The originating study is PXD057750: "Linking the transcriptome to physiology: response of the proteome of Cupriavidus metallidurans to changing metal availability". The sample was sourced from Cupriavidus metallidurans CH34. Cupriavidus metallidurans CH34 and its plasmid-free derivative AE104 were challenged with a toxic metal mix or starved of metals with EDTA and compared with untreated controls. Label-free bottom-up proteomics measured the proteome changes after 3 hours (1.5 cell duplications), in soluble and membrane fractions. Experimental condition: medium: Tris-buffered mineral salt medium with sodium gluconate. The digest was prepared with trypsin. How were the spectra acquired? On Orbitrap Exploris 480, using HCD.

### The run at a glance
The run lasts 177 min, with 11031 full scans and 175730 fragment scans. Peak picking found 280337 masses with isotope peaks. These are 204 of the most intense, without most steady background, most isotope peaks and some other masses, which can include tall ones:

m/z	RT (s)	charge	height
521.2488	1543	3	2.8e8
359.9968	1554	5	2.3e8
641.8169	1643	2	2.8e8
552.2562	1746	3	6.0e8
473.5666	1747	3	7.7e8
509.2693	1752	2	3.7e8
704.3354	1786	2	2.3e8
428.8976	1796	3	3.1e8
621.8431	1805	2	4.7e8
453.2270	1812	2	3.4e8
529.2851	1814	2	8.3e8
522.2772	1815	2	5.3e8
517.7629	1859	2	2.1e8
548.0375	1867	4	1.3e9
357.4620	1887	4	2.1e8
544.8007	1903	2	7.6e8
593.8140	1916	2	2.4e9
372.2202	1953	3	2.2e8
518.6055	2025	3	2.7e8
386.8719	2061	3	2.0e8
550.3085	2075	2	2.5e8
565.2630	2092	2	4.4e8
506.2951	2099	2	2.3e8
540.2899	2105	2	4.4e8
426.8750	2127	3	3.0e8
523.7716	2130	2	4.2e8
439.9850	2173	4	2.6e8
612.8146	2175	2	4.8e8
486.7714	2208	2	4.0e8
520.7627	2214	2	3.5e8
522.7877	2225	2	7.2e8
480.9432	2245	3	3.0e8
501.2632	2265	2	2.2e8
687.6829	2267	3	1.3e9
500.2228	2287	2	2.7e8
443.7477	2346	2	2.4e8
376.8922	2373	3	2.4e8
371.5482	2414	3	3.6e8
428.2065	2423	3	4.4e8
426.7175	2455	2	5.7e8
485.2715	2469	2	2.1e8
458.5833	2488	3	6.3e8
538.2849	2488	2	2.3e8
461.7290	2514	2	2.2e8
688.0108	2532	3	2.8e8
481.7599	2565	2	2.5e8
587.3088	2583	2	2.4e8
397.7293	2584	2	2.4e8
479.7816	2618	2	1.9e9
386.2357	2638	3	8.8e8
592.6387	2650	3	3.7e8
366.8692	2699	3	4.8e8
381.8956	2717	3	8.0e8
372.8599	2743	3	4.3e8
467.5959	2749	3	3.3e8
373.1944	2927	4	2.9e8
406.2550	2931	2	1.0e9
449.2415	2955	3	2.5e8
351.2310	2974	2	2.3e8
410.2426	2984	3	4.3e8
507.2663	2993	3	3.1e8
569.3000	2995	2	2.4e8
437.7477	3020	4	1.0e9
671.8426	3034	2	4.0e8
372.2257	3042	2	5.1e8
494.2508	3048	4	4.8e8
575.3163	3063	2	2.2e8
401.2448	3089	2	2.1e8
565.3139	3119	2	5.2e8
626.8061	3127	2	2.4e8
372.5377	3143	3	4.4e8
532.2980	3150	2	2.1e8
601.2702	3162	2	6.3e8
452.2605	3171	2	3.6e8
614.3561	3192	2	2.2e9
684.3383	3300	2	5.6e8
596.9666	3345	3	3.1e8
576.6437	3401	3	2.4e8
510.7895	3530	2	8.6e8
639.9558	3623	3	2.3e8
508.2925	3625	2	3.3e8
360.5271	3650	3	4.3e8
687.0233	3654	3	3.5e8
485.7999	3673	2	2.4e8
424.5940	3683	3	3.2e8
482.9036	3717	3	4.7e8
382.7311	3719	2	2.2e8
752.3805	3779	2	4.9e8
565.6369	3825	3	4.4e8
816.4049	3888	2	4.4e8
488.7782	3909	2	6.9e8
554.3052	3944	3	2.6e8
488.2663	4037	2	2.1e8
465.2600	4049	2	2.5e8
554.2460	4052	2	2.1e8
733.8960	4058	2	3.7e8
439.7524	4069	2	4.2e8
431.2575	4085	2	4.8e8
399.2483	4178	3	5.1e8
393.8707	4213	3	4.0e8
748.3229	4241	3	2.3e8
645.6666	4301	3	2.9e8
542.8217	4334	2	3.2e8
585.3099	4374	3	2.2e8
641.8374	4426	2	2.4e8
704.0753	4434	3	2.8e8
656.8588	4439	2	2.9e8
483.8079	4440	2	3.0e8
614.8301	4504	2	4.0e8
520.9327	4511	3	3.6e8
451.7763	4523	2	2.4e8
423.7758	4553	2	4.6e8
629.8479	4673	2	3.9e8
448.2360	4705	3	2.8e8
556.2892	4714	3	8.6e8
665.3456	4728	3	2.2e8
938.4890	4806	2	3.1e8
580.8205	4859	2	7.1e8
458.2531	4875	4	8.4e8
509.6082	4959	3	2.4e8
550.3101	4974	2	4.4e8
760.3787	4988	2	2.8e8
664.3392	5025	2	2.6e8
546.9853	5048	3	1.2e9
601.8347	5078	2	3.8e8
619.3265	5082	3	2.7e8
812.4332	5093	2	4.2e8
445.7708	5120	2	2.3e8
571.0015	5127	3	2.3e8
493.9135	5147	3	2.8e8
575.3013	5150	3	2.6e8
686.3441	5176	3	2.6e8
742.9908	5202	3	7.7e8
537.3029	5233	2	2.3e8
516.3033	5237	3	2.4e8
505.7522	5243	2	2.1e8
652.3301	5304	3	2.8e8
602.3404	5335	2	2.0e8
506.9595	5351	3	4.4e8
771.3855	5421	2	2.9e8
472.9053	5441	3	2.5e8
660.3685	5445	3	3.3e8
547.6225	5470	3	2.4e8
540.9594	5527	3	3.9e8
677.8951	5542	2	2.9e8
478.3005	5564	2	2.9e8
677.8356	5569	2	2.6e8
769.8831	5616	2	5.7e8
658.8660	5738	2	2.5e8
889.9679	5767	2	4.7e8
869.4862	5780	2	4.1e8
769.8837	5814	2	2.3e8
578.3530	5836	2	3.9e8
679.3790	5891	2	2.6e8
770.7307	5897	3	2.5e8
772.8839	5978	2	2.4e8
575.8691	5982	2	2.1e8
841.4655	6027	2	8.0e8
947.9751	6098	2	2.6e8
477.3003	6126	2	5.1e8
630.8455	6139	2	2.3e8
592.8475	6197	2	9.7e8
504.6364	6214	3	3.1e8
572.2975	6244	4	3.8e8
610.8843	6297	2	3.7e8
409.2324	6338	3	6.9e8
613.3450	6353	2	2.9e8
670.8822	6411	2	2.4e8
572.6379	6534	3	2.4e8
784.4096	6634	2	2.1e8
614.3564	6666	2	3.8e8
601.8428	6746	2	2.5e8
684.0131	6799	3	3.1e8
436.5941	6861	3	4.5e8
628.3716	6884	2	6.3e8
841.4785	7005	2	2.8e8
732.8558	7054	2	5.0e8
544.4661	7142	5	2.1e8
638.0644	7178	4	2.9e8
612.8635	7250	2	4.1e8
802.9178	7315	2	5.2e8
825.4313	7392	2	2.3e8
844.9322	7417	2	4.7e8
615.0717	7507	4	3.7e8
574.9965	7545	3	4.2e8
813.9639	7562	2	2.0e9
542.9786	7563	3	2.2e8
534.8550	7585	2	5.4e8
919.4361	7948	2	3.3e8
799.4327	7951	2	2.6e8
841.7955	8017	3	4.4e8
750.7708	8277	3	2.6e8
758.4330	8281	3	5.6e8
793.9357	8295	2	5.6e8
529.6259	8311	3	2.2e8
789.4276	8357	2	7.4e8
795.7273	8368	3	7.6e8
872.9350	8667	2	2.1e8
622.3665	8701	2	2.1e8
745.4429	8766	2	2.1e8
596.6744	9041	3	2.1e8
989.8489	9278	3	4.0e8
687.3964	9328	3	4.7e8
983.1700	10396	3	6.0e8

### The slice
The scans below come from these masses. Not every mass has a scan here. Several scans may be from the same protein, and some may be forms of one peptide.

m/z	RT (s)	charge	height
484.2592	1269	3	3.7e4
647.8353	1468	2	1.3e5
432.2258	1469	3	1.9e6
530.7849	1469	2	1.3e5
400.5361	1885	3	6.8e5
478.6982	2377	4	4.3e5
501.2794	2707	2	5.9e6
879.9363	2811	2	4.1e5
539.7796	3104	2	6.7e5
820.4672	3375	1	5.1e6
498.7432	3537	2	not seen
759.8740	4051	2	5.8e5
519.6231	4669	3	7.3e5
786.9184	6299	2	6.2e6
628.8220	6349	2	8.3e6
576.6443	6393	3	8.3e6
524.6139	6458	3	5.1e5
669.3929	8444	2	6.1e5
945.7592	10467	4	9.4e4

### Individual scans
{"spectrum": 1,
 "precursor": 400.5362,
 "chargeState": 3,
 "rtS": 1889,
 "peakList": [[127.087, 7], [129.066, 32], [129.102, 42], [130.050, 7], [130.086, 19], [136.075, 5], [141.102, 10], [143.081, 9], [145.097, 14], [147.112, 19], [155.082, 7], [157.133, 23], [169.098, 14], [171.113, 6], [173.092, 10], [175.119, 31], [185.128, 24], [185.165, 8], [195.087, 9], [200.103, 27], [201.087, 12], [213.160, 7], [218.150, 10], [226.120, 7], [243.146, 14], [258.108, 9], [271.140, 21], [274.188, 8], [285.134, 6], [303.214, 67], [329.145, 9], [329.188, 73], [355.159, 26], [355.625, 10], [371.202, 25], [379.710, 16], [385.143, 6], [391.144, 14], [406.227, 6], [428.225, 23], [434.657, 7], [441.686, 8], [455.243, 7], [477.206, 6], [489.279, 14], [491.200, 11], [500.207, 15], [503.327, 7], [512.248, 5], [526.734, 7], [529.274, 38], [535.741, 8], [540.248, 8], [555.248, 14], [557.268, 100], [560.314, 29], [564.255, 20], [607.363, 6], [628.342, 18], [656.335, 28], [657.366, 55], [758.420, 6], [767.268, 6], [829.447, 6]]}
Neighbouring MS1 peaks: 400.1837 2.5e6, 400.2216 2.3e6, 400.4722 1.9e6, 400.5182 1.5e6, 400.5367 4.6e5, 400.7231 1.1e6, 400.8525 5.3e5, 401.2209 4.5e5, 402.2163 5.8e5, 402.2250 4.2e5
Top hit: HFVAAFDGHAK
Probability correct: 90%
Close rivals: none in contention
Source protein: Aminotransferase (Rmet_2696, Q1LJV7)
Peak annotations: 129.10 [y1-H2O] | 130.09 [y1-NH3] | 147.11 [y1] | 218.15 [y2] | 285.13 [b2] | 455.24 [b4]

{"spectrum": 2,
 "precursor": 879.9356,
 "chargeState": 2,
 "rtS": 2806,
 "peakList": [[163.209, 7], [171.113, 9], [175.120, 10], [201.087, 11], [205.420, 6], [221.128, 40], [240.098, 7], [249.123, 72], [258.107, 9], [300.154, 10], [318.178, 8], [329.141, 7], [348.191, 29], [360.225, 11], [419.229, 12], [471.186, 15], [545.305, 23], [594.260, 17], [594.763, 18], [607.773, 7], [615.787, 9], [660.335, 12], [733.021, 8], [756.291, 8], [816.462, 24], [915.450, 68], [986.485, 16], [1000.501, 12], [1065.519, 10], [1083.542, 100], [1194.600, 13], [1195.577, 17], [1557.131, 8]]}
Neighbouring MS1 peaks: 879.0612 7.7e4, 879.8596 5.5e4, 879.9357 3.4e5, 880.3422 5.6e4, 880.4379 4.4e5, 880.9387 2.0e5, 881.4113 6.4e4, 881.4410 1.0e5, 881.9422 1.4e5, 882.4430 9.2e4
Top hit: TFVAEQPAPSADGQGGVK
Probability correct: 99%
Close rivals: none in contention
Source protein: Lipoprotein (Rmet_0069, Q1LSC1)
Peak annotations: 171.11 [int VA] | 201.09 [int AE] | 221.13 [a2] | 240.10 [int EQ-H2O] | 249.12 [b2] | 258.11 [int EQ] | 300.15 [int VAE] | 318.18 [int FVA] | 348.19 [b3] | 360.23 [y4] | 419.23 [b4] | 545.31 [y6] | 660.34 [y7] | 915.45 [y10] | 986.49 [y11] | 1065.52 [y12-H2O] | 1083.54 [y12]

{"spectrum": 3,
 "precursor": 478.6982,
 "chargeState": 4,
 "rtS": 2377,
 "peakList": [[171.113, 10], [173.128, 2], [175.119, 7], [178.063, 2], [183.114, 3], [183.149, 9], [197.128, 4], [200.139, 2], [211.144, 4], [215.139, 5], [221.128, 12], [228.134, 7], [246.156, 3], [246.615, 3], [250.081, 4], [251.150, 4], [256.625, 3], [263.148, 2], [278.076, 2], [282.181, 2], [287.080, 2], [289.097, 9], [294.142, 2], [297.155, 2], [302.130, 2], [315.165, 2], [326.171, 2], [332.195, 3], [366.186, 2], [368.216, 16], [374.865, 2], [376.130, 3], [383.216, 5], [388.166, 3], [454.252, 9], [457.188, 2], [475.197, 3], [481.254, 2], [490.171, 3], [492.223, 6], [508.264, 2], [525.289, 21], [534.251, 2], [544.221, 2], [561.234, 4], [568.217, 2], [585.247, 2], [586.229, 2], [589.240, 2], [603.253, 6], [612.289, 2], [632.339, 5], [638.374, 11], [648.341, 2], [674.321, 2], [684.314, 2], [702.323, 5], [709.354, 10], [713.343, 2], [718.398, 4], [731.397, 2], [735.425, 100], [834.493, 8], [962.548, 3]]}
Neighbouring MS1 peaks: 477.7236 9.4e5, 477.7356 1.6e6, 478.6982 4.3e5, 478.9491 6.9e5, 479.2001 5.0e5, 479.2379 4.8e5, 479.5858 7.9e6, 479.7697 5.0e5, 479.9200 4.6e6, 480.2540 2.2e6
Top hit: unassigned
Several fragments fit a peptide of similar m/z: LGGSC(cam)QVPLAAHAR, 3+, precursor 479.59. Ions: 171.11 [b2] | 175.12 [y1] | 228.13 [b3] | 246.16 [y2] | 315.17 [b4] | 383.22 [y3] | 454.25 [y4] | 475.20 [b5] | 525.29 [y5] | 603.25 [b6] | 638.37 [y6] | 702.32 [b7] | 735.43 [y7] | 834.49 [y8] | 962.55 [y9]

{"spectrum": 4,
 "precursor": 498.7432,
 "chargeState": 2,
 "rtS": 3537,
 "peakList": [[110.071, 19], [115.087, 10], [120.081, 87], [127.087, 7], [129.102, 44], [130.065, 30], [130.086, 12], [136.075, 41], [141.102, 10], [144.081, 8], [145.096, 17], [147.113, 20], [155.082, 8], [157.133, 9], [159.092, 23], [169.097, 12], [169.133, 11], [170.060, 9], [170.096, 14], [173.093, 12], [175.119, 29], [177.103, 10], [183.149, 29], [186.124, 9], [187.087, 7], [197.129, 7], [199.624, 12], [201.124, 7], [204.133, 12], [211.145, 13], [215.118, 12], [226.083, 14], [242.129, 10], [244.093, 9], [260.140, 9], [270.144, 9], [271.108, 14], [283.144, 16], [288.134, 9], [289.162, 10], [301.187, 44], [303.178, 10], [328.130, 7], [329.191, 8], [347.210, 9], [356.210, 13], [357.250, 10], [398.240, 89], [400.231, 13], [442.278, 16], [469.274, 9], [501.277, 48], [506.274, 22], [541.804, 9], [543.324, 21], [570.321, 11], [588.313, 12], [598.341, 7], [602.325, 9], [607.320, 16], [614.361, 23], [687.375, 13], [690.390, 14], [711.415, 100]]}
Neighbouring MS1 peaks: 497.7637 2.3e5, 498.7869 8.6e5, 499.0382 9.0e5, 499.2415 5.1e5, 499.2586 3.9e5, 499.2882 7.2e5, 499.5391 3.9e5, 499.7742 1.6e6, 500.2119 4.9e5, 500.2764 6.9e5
Top hit: no peptide assigned

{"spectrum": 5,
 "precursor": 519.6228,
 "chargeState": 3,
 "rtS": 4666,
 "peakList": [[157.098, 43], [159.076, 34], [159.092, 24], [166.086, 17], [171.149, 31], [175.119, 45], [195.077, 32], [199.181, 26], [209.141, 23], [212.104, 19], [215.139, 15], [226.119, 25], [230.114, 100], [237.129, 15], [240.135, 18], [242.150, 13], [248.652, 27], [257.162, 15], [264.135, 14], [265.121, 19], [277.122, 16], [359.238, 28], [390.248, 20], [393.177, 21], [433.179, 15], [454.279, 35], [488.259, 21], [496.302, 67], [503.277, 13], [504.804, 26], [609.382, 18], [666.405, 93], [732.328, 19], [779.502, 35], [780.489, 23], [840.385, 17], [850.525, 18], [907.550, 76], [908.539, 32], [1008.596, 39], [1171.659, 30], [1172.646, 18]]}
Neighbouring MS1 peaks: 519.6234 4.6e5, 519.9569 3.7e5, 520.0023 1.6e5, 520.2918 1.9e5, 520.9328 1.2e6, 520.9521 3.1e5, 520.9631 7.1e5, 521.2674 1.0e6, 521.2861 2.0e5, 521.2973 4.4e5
Top hit: GVTQYTGALGIHALR
Probability correct: 99%
Close rivals: none in contention
Source protein: Aminotransferase (Rmet_2696, Q1LJV7)
Peak annotations: 157.10 [b2] | 159.08 [int TG] | 175.12 [y1] | 212.10 [int TQ-H2O] | 230.11 [int TQ] | 240.14 [b3-H2O] | 242.15 [int GAL] | 248.65 [y4++] | 265.12 [int YT] | 359.24 [y3] | 390.25 [y7++] | 393.18 [int TQY] | 454.28 [y9++] | 496.30 [y4] | 504.80 [y10++] | 609.38 [y5] | 666.41 [y6] | 850.53 [y8] | 907.55 [y9] | 1008.60 [y10] | 1171.66 [y11]

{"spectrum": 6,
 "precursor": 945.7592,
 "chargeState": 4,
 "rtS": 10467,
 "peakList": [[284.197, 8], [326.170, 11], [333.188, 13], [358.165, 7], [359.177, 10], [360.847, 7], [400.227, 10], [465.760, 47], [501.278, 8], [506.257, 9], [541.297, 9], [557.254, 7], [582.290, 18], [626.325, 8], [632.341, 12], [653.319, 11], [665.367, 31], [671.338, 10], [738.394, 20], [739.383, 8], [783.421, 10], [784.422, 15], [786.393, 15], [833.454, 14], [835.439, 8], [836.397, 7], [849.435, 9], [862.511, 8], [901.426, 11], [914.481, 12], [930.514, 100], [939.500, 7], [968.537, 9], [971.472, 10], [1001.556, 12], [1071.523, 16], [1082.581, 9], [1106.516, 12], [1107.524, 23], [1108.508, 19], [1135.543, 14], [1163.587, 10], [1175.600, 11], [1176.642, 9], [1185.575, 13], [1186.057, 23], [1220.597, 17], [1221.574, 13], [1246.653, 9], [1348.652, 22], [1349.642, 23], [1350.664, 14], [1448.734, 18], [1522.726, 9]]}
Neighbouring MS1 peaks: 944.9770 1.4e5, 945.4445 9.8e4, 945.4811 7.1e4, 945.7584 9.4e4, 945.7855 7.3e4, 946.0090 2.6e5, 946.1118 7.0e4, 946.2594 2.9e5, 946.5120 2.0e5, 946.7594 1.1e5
Top hit: ALSAGVDAVIAAILDWTATLPLDGAQASSAPPAPPAPQR
Probability correct: 90%
Close rivals: none in contention
Source protein: Lipoprotein (Rmet_0069, Q1LSC1)
Peak annotations: 284.20 [int AVI] | 326.17 [int PLD] | 333.19 [y6++] | 400.23 [y3] | 465.76 [y9++] | 501.28 [y10++] | 582.29 [int PLDGAQ] | 665.37 [y6] | 784.42 [b9] | 833.45 [y8] | 914.48 [y19++] | 930.51 [y9] | 968.54 [b11] | 1001.56 [y10] | 1175.60 [y12] | 1246.65 [y13]

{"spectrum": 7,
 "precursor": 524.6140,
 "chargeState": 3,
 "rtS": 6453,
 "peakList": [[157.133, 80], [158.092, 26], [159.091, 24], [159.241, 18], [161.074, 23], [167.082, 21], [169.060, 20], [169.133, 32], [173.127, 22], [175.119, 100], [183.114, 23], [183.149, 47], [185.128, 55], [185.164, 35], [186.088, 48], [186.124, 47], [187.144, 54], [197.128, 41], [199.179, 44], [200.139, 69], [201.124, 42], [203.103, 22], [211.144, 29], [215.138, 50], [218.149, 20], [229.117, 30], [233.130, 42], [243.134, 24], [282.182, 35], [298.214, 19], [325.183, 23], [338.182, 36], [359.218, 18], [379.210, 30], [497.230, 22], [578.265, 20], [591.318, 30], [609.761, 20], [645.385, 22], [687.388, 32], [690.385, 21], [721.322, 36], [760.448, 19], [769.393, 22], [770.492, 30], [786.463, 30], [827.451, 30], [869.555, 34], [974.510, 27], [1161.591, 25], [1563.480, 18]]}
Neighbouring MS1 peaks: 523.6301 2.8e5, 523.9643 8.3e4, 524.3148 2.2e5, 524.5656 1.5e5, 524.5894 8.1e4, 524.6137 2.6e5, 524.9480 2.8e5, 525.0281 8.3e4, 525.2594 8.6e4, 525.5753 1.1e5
Top hit: LANIDAFHVMELAK
Probability correct: 90%
Close rivals: none in contention
Source protein: Aminotransferase (Rmet_2696, Q1LJV7)
Peak annotations: 157.13 [a2] | 185.13 [b2] | 200.14 [y2-H2O] | 201.12 [y2-NH3] | 218.15 [y2] | 591.32 [y5] | 690.39 [y6] | 827.45 [y7] | 974.51 [y8]

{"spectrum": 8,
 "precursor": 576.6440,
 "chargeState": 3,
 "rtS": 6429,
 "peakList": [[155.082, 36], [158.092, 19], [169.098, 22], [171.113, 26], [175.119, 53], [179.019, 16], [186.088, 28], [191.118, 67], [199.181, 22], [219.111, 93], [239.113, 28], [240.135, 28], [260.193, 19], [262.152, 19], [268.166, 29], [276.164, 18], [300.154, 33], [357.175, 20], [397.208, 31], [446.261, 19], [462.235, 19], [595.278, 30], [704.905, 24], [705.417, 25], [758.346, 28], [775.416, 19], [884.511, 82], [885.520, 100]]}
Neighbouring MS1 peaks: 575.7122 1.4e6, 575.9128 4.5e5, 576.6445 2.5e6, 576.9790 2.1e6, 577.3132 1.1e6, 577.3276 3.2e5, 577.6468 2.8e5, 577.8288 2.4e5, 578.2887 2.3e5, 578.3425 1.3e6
Top hit: unknown

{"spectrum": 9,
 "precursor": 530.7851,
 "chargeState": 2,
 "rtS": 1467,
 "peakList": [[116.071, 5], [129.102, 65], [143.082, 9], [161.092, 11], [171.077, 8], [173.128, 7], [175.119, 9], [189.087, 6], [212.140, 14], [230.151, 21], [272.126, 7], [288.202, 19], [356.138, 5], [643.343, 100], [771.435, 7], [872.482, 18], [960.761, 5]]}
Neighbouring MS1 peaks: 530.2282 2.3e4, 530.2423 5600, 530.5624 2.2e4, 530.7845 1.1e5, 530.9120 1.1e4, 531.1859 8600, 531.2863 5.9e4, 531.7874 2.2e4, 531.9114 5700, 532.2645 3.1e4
Top hit: STTKPEEIR
Probability correct: 99%
Close rivals: none in contention
Source protein: Glutathione peroxidase (gpo, Q1LJ69)
Peak annotations: 161.09 [a2] | 171.08 [b2-H2O] | 175.12 [y1] | 189.09 [b2] | 212.14 [int TK-H2O] | 230.15 [int TK] | 272.13 [b3-H2O] | 288.20 [y2] | 643.34 [y5] | 771.44 [y6] | 872.48 [y7]

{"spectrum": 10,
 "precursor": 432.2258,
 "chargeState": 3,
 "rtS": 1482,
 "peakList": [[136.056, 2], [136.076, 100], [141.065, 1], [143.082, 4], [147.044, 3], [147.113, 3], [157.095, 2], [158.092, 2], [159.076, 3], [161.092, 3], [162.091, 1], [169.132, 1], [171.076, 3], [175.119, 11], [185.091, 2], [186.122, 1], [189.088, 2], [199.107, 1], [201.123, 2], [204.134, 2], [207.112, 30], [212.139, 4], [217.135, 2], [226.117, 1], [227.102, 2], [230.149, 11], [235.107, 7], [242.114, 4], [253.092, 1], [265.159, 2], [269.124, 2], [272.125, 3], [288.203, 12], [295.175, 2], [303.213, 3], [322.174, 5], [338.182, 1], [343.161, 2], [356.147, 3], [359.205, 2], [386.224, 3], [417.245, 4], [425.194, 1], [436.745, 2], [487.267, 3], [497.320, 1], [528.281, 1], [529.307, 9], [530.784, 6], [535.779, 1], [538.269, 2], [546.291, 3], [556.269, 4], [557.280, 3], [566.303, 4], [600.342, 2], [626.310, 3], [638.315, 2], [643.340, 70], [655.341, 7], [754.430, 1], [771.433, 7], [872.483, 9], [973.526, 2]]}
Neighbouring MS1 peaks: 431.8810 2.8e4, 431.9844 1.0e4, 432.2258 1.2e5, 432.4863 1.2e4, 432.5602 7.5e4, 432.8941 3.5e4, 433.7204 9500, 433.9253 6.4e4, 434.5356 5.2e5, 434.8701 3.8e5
Compared with scan 9, this peptide measures about 234.10 Da heavier. The two peak together, so the shorter may have broken off the longer in the ion source. The peaks in common include that scan's y1, y2, y5, y6 and y7.
Top hit: YASTTKPEEIR
Probability correct: 99%
Close rivals: none in contention
Source protein: Glutathione peroxidase (gpo, Q1LJ69)
Peak annotations: 136.08 [immonium Y] | 141.07 [int AS-H2O] | 158.09 [y1-NH3] | 159.08 [int AS] | 161.09 [int ST-CO] | 171.08 [int ST-H2O] | 175.12 [y1] | 189.09 [int ST] | 199.11 [int PE-CO] | 207.11 [a2] | 212.14 [int TK-H2O] | 227.10 [int PE] | 230.15 [int TK] | 235.11 [b2] | 288.20 [y2] | 322.17 [y5++] | 356.15 [int PEE] | 386.22 [y6++] | 417.25 [y3] | 436.75 [y7++] | 487.27 [y8++] | 528.28 [y4-H2O] | 530.78 [y9++] | 546.29 [y4] | 566.30 [y10++] | 626.31 [y5-NH3] | 643.34 [y5] | 771.43 [y6] | 872.48 [y7] | 973.53 [y8]

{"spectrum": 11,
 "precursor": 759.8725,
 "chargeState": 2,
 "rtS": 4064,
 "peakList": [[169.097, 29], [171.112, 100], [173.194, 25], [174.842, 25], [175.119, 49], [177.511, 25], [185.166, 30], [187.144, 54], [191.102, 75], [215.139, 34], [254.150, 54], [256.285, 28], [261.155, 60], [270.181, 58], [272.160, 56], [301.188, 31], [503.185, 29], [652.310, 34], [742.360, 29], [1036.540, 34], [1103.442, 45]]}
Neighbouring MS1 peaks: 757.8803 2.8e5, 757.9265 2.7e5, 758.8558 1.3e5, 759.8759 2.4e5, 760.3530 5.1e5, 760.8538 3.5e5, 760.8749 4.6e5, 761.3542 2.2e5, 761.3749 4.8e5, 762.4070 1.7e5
Top hit: no confident match

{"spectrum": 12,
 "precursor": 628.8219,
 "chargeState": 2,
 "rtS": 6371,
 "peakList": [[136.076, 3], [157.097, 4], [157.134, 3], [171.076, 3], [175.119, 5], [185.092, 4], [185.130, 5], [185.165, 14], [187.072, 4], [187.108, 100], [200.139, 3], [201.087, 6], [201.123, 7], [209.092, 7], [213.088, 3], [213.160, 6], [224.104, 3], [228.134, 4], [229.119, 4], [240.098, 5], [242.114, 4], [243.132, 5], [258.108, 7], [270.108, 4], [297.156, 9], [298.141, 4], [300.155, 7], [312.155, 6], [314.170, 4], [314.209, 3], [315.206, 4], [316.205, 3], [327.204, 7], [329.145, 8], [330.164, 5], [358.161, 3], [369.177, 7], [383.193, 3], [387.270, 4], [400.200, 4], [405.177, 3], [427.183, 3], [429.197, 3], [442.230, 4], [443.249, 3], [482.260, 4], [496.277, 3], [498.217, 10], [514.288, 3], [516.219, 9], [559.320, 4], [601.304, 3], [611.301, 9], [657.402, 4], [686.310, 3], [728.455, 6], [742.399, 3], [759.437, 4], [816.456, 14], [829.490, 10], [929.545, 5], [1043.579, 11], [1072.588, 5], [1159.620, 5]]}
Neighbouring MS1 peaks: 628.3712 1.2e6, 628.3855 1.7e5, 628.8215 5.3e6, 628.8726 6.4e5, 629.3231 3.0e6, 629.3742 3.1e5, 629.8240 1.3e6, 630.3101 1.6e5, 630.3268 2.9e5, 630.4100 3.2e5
Top hit: ADIESLLAEQPA
Probability correct: 90%
Close rivals: none in contention
Source protein: Glutathione peroxidase (gpo, Q1LJ69)
Peak annotations: 187.07 [b2] | 187.11 [y2] | 297.16 [y3-H2O] | 298.14 [y3-NH3] | 300.16 [b3] | 312.16 [int IES-H2O] | 314.17 [int LAE] | 314.21 [int SLL] | 329.15 [int AEQ] | 330.16 [int IES] | 358.16 [int DIE] | 427.18 [y4-NH3] | 429.20 [b4] | 442.23 [int LAEQ] | 443.25 [int IESL] | 498.22 [b5-H2O] | 611.30 [b6-H2O] | 742.40 [b7]
Likely co-fragmented peptide: VINLGSLGDIVR, 2+, precursor 628.37. Ions: 175.12 [y1] | 213.16 [b2] | 327.20 [b3] | 387.27 [y3] | 559.32 [y5] | 759.44 [y7] | 816.46 [y8] | 929.55 [y9] | 1043.58 [y10]

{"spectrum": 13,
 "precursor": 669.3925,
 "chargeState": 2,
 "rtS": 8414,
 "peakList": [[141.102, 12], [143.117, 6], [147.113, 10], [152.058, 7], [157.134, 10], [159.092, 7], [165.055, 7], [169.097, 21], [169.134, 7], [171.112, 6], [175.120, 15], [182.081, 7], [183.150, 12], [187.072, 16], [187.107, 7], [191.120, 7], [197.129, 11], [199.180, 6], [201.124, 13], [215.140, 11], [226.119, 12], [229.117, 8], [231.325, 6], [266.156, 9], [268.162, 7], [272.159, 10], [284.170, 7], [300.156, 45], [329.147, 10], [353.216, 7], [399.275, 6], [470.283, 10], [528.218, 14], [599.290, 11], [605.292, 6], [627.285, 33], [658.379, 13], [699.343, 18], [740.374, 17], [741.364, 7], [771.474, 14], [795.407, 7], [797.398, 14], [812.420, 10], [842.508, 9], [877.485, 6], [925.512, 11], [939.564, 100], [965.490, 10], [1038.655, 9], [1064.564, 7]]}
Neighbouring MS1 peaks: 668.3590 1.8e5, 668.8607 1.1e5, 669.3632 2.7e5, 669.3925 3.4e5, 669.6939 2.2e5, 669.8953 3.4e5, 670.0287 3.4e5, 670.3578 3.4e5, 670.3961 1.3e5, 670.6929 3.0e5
Top hit: DAIVPALEALGLR
Probability correct: 99%
Close rivals: none in contention
Source protein: Aminotransferase (Rmet_2696, Q1LJV7)
Peak annotations: 175.12 [y1] | 187.07 [b2] | 272.16 [a3] | 300.16 [b3] | 470.28 [y9++] | 771.47 [y7] | 842.51 [y8] | 939.56 [y9]

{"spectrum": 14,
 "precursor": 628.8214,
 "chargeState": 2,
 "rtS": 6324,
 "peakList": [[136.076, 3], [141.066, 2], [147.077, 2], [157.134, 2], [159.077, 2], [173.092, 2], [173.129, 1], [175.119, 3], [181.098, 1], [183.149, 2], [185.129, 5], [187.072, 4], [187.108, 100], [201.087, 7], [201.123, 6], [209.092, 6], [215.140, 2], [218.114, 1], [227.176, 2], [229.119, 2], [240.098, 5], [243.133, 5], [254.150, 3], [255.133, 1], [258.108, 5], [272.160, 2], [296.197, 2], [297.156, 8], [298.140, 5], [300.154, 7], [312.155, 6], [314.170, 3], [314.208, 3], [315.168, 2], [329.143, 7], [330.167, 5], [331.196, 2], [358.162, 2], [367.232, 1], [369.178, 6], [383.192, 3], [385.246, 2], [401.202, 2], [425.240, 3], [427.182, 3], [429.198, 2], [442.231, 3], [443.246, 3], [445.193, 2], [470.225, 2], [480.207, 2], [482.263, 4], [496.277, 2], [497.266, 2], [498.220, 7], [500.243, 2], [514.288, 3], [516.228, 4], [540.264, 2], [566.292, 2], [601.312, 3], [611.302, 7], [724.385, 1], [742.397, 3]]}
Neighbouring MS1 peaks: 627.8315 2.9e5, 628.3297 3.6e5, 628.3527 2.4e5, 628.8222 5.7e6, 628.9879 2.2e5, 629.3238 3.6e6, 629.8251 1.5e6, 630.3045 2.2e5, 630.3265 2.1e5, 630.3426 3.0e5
Same precursor as scan 12. The peaks in common include scan 12's b2, b3, b4, b7 and y2.
Top hit: ADIESLLAEQPA
Probability correct: 99%
Close rivals: none in contention
Source protein: Glutathione peroxidase (gpo, Q1LJ69)
Peak annotations: 157.13 [int LA-CO] | 159.08 [a2] | 173.09 [int AE-CO] | 173.13 [int SL-CO] | 185.13 [int LA] | 187.07 [b2] | 187.11 [y2] | 201.09 [int AE] | 201.12 [int SL] | 215.14 [int IE-CO] | 227.18 [int LL] | 229.12 [int DI] | 240.10 [int EQ-H2O] | 243.13 [int IE] | 258.11 [int EQ] | 272.16 [a3] | 296.20 [int SLL-H2O] | 297.16 [y3-H2O] | 298.14 [y3-NH3] | 300.15 [b3] | 312.16 [int IES-H2O] | 314.17 [int LAE] | 314.21 [int SLL] | 315.17 [y3] | 329.14 [int AEQ] | 330.17 [int IES] | 358.16 [int DIE] | 385.25 [int SLLA] | 401.20 [a4] | 427.18 [y4-NH3] | 429.20 [b4] | 442.23 [int LAEQ] | 443.25 [int IESL] | 445.19 [int DIES] | 498.22 [b5-H2O] | 516.23 [b5] | 611.30 [b6-H2O] | 724.39 [b7-H2O] | 742.40 [b7]

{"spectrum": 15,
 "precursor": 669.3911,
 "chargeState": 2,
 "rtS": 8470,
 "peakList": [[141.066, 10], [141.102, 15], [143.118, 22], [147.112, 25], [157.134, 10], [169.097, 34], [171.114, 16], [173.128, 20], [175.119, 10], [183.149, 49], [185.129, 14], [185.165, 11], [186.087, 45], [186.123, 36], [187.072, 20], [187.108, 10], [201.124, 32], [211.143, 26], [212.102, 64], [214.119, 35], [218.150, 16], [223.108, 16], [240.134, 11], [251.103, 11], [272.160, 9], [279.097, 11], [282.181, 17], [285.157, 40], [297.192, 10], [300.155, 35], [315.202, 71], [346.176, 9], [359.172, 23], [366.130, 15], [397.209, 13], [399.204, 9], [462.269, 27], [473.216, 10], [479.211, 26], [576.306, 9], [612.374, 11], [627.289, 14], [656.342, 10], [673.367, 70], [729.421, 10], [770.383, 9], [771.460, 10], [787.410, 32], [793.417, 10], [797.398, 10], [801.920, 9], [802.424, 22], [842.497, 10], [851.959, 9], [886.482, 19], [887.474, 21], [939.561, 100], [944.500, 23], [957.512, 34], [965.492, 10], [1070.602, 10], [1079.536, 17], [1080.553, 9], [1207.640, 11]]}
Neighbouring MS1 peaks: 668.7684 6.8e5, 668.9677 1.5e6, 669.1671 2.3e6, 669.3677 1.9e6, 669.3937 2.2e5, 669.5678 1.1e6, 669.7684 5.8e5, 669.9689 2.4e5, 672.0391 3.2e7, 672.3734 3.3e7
Same precursor as scan 13. Recurring here: that scan's b2, b3, y1, y7, y8 and y9.
Top hit: DAIVPALEALGLR
Probability correct: 90%
Close rivals: none in contention
Source protein: Aminotransferase (Rmet_2696, Q1LJV7)
Peak annotations: 175.12 [y1] | 187.07 [b2] | 272.16 [a3] | 300.16 [b3] | 771.46 [y7] | 842.50 [y8] | 939.56 [y9]

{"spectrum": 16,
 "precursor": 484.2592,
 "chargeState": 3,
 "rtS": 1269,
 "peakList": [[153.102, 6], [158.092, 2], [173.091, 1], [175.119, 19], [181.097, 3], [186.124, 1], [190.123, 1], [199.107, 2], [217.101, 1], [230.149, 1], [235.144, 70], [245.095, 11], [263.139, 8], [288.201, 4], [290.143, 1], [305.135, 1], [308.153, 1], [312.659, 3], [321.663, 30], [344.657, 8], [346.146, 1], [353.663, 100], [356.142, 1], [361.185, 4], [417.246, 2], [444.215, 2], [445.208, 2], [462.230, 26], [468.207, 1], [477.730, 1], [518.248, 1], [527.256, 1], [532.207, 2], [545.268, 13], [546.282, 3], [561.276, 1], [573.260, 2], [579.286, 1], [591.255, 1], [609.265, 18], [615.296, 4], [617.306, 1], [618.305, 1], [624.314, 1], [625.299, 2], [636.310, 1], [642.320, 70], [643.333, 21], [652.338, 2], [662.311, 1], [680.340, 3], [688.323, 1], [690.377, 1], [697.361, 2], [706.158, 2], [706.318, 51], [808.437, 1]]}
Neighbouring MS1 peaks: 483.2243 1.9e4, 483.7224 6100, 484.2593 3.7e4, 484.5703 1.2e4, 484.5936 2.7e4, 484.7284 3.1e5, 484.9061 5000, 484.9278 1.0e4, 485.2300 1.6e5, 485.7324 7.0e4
Against scan 10, the neutral mass is about 156.10 Da heavier. The peaks in common include scan 10's y1, y2, y3, y4 and y5.
Top hit: RYASTTKPEEIR
Probability correct: 90%
Close rivals: none in contention
Source protein: Glutathione peroxidase (gpo, Q1LJ69)
Peak annotations: 158.09 [y1-NH3] | 175.12 [y1] | 288.20 [y2] | 290.14 [b5++] | 417.25 [y3] | 546.28 [y4] | 561.28 [b5-H2O] | 579.29 [b5] | 643.33 [y5] | 652.34 [a6] | 680.34 [b6] | 808.44 [b7]

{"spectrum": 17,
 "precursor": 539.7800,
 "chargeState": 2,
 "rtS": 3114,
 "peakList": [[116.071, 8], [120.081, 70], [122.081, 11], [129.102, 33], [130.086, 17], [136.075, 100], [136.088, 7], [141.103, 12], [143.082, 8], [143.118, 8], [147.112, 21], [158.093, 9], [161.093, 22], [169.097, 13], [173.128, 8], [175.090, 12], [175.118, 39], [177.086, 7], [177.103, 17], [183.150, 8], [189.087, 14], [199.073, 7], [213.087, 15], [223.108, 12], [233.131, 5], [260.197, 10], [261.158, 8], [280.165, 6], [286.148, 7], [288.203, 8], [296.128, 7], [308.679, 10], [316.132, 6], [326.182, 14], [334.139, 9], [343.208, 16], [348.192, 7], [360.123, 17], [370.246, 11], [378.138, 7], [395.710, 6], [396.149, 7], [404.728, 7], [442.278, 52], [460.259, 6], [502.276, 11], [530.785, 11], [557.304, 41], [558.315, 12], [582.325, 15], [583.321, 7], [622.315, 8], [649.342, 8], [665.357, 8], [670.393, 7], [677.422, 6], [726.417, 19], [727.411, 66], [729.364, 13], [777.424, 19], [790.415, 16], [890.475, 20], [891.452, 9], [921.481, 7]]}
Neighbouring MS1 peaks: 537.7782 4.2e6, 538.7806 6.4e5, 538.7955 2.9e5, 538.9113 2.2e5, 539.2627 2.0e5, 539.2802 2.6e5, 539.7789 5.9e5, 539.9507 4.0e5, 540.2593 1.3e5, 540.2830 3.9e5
Top hit: TSYGIDVPAR
Probability correct: 99%
Close rivals: none in contention
Source protein: Aminotransferase (Rmet_2696, Q1LJV7)
Peak annotations: 136.08 [immonium Y] | 141.10 [int PA-CO] | 158.09 [y1-NH3] | 161.09 [a2] | 169.10 [int PA] | 175.12 [y1] | 189.09 [b2] | 326.18 [y3-NH3] | 334.14 [b3-H2O] | 343.21 [y3] | 442.28 [y4] | 557.30 [y5] | 670.39 [y6] | 727.41 [y7] | 890.48 [y8]
Likely co-fragmented peptide: KAGLPDM(ox)VPAM(ox)TINK, 3+, precursor 539.95. Ions: 147.11 [y1] | 261.16 [y2] | 370.25 [b4] | 582.33 [b6] | 729.36 [b7] | 790.42 [y7]

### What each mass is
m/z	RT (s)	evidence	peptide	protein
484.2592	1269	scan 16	RYASTTKPEEIR	gpo
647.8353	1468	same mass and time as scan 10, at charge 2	YASTTKPEEIR	gpo
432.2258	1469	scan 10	YASTTKPEEIR	gpo
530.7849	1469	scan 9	STTKPEEIR	gpo
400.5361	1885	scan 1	HFVAAFDGHAK	Aminotransferase (Q1LJV7)
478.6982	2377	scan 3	unlabelled	-
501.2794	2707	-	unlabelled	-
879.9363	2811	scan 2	TFVAEQPAPSADGQGGVK	Lipoprotein (Q1LSC1)
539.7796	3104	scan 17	TSYGIDVPAR	Aminotransferase (Q1LJV7)
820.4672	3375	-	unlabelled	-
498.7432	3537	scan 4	unlabelled	-
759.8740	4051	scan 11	unlabelled	-
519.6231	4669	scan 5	GVTQYTGALGIHALR	Aminotransferase (Q1LJV7)
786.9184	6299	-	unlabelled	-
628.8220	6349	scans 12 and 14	ADIESLLAEQPA	gpo
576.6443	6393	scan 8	unlabelled	-
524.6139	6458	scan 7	LANIDAFHVMELAK	Aminotransferase (Q1LJV7)
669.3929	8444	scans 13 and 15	DAIVPALEALGLR	Aminotransferase (Q1LJV7)
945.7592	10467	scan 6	ALSAGVDAVIAAILDWTATLPLDGAQASSAPPAPPAPQR	Lipoprotein (Q1LSC1)

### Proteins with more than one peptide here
- Scans 1, 5, 7, 13, 15 and 17: 5 peptides of Aminotransferase (Rmet_2696, Q1LJV7). These scans cover residues 12-25, 64-78, 87-96, 134-144 and 302-314 of its 393 residues.
- Scans 2 and 6: 2 peptides of Lipoprotein (Rmet_0069, Q1LSC1). These scans cover residues 158-214 of its 215 residues.
- Scans 9, 10, 12, 14 and 16: 4 peptides of Glutathione peroxidase (gpo, Q1LJ69). These scans cover residues 141-164 of its 164 residues.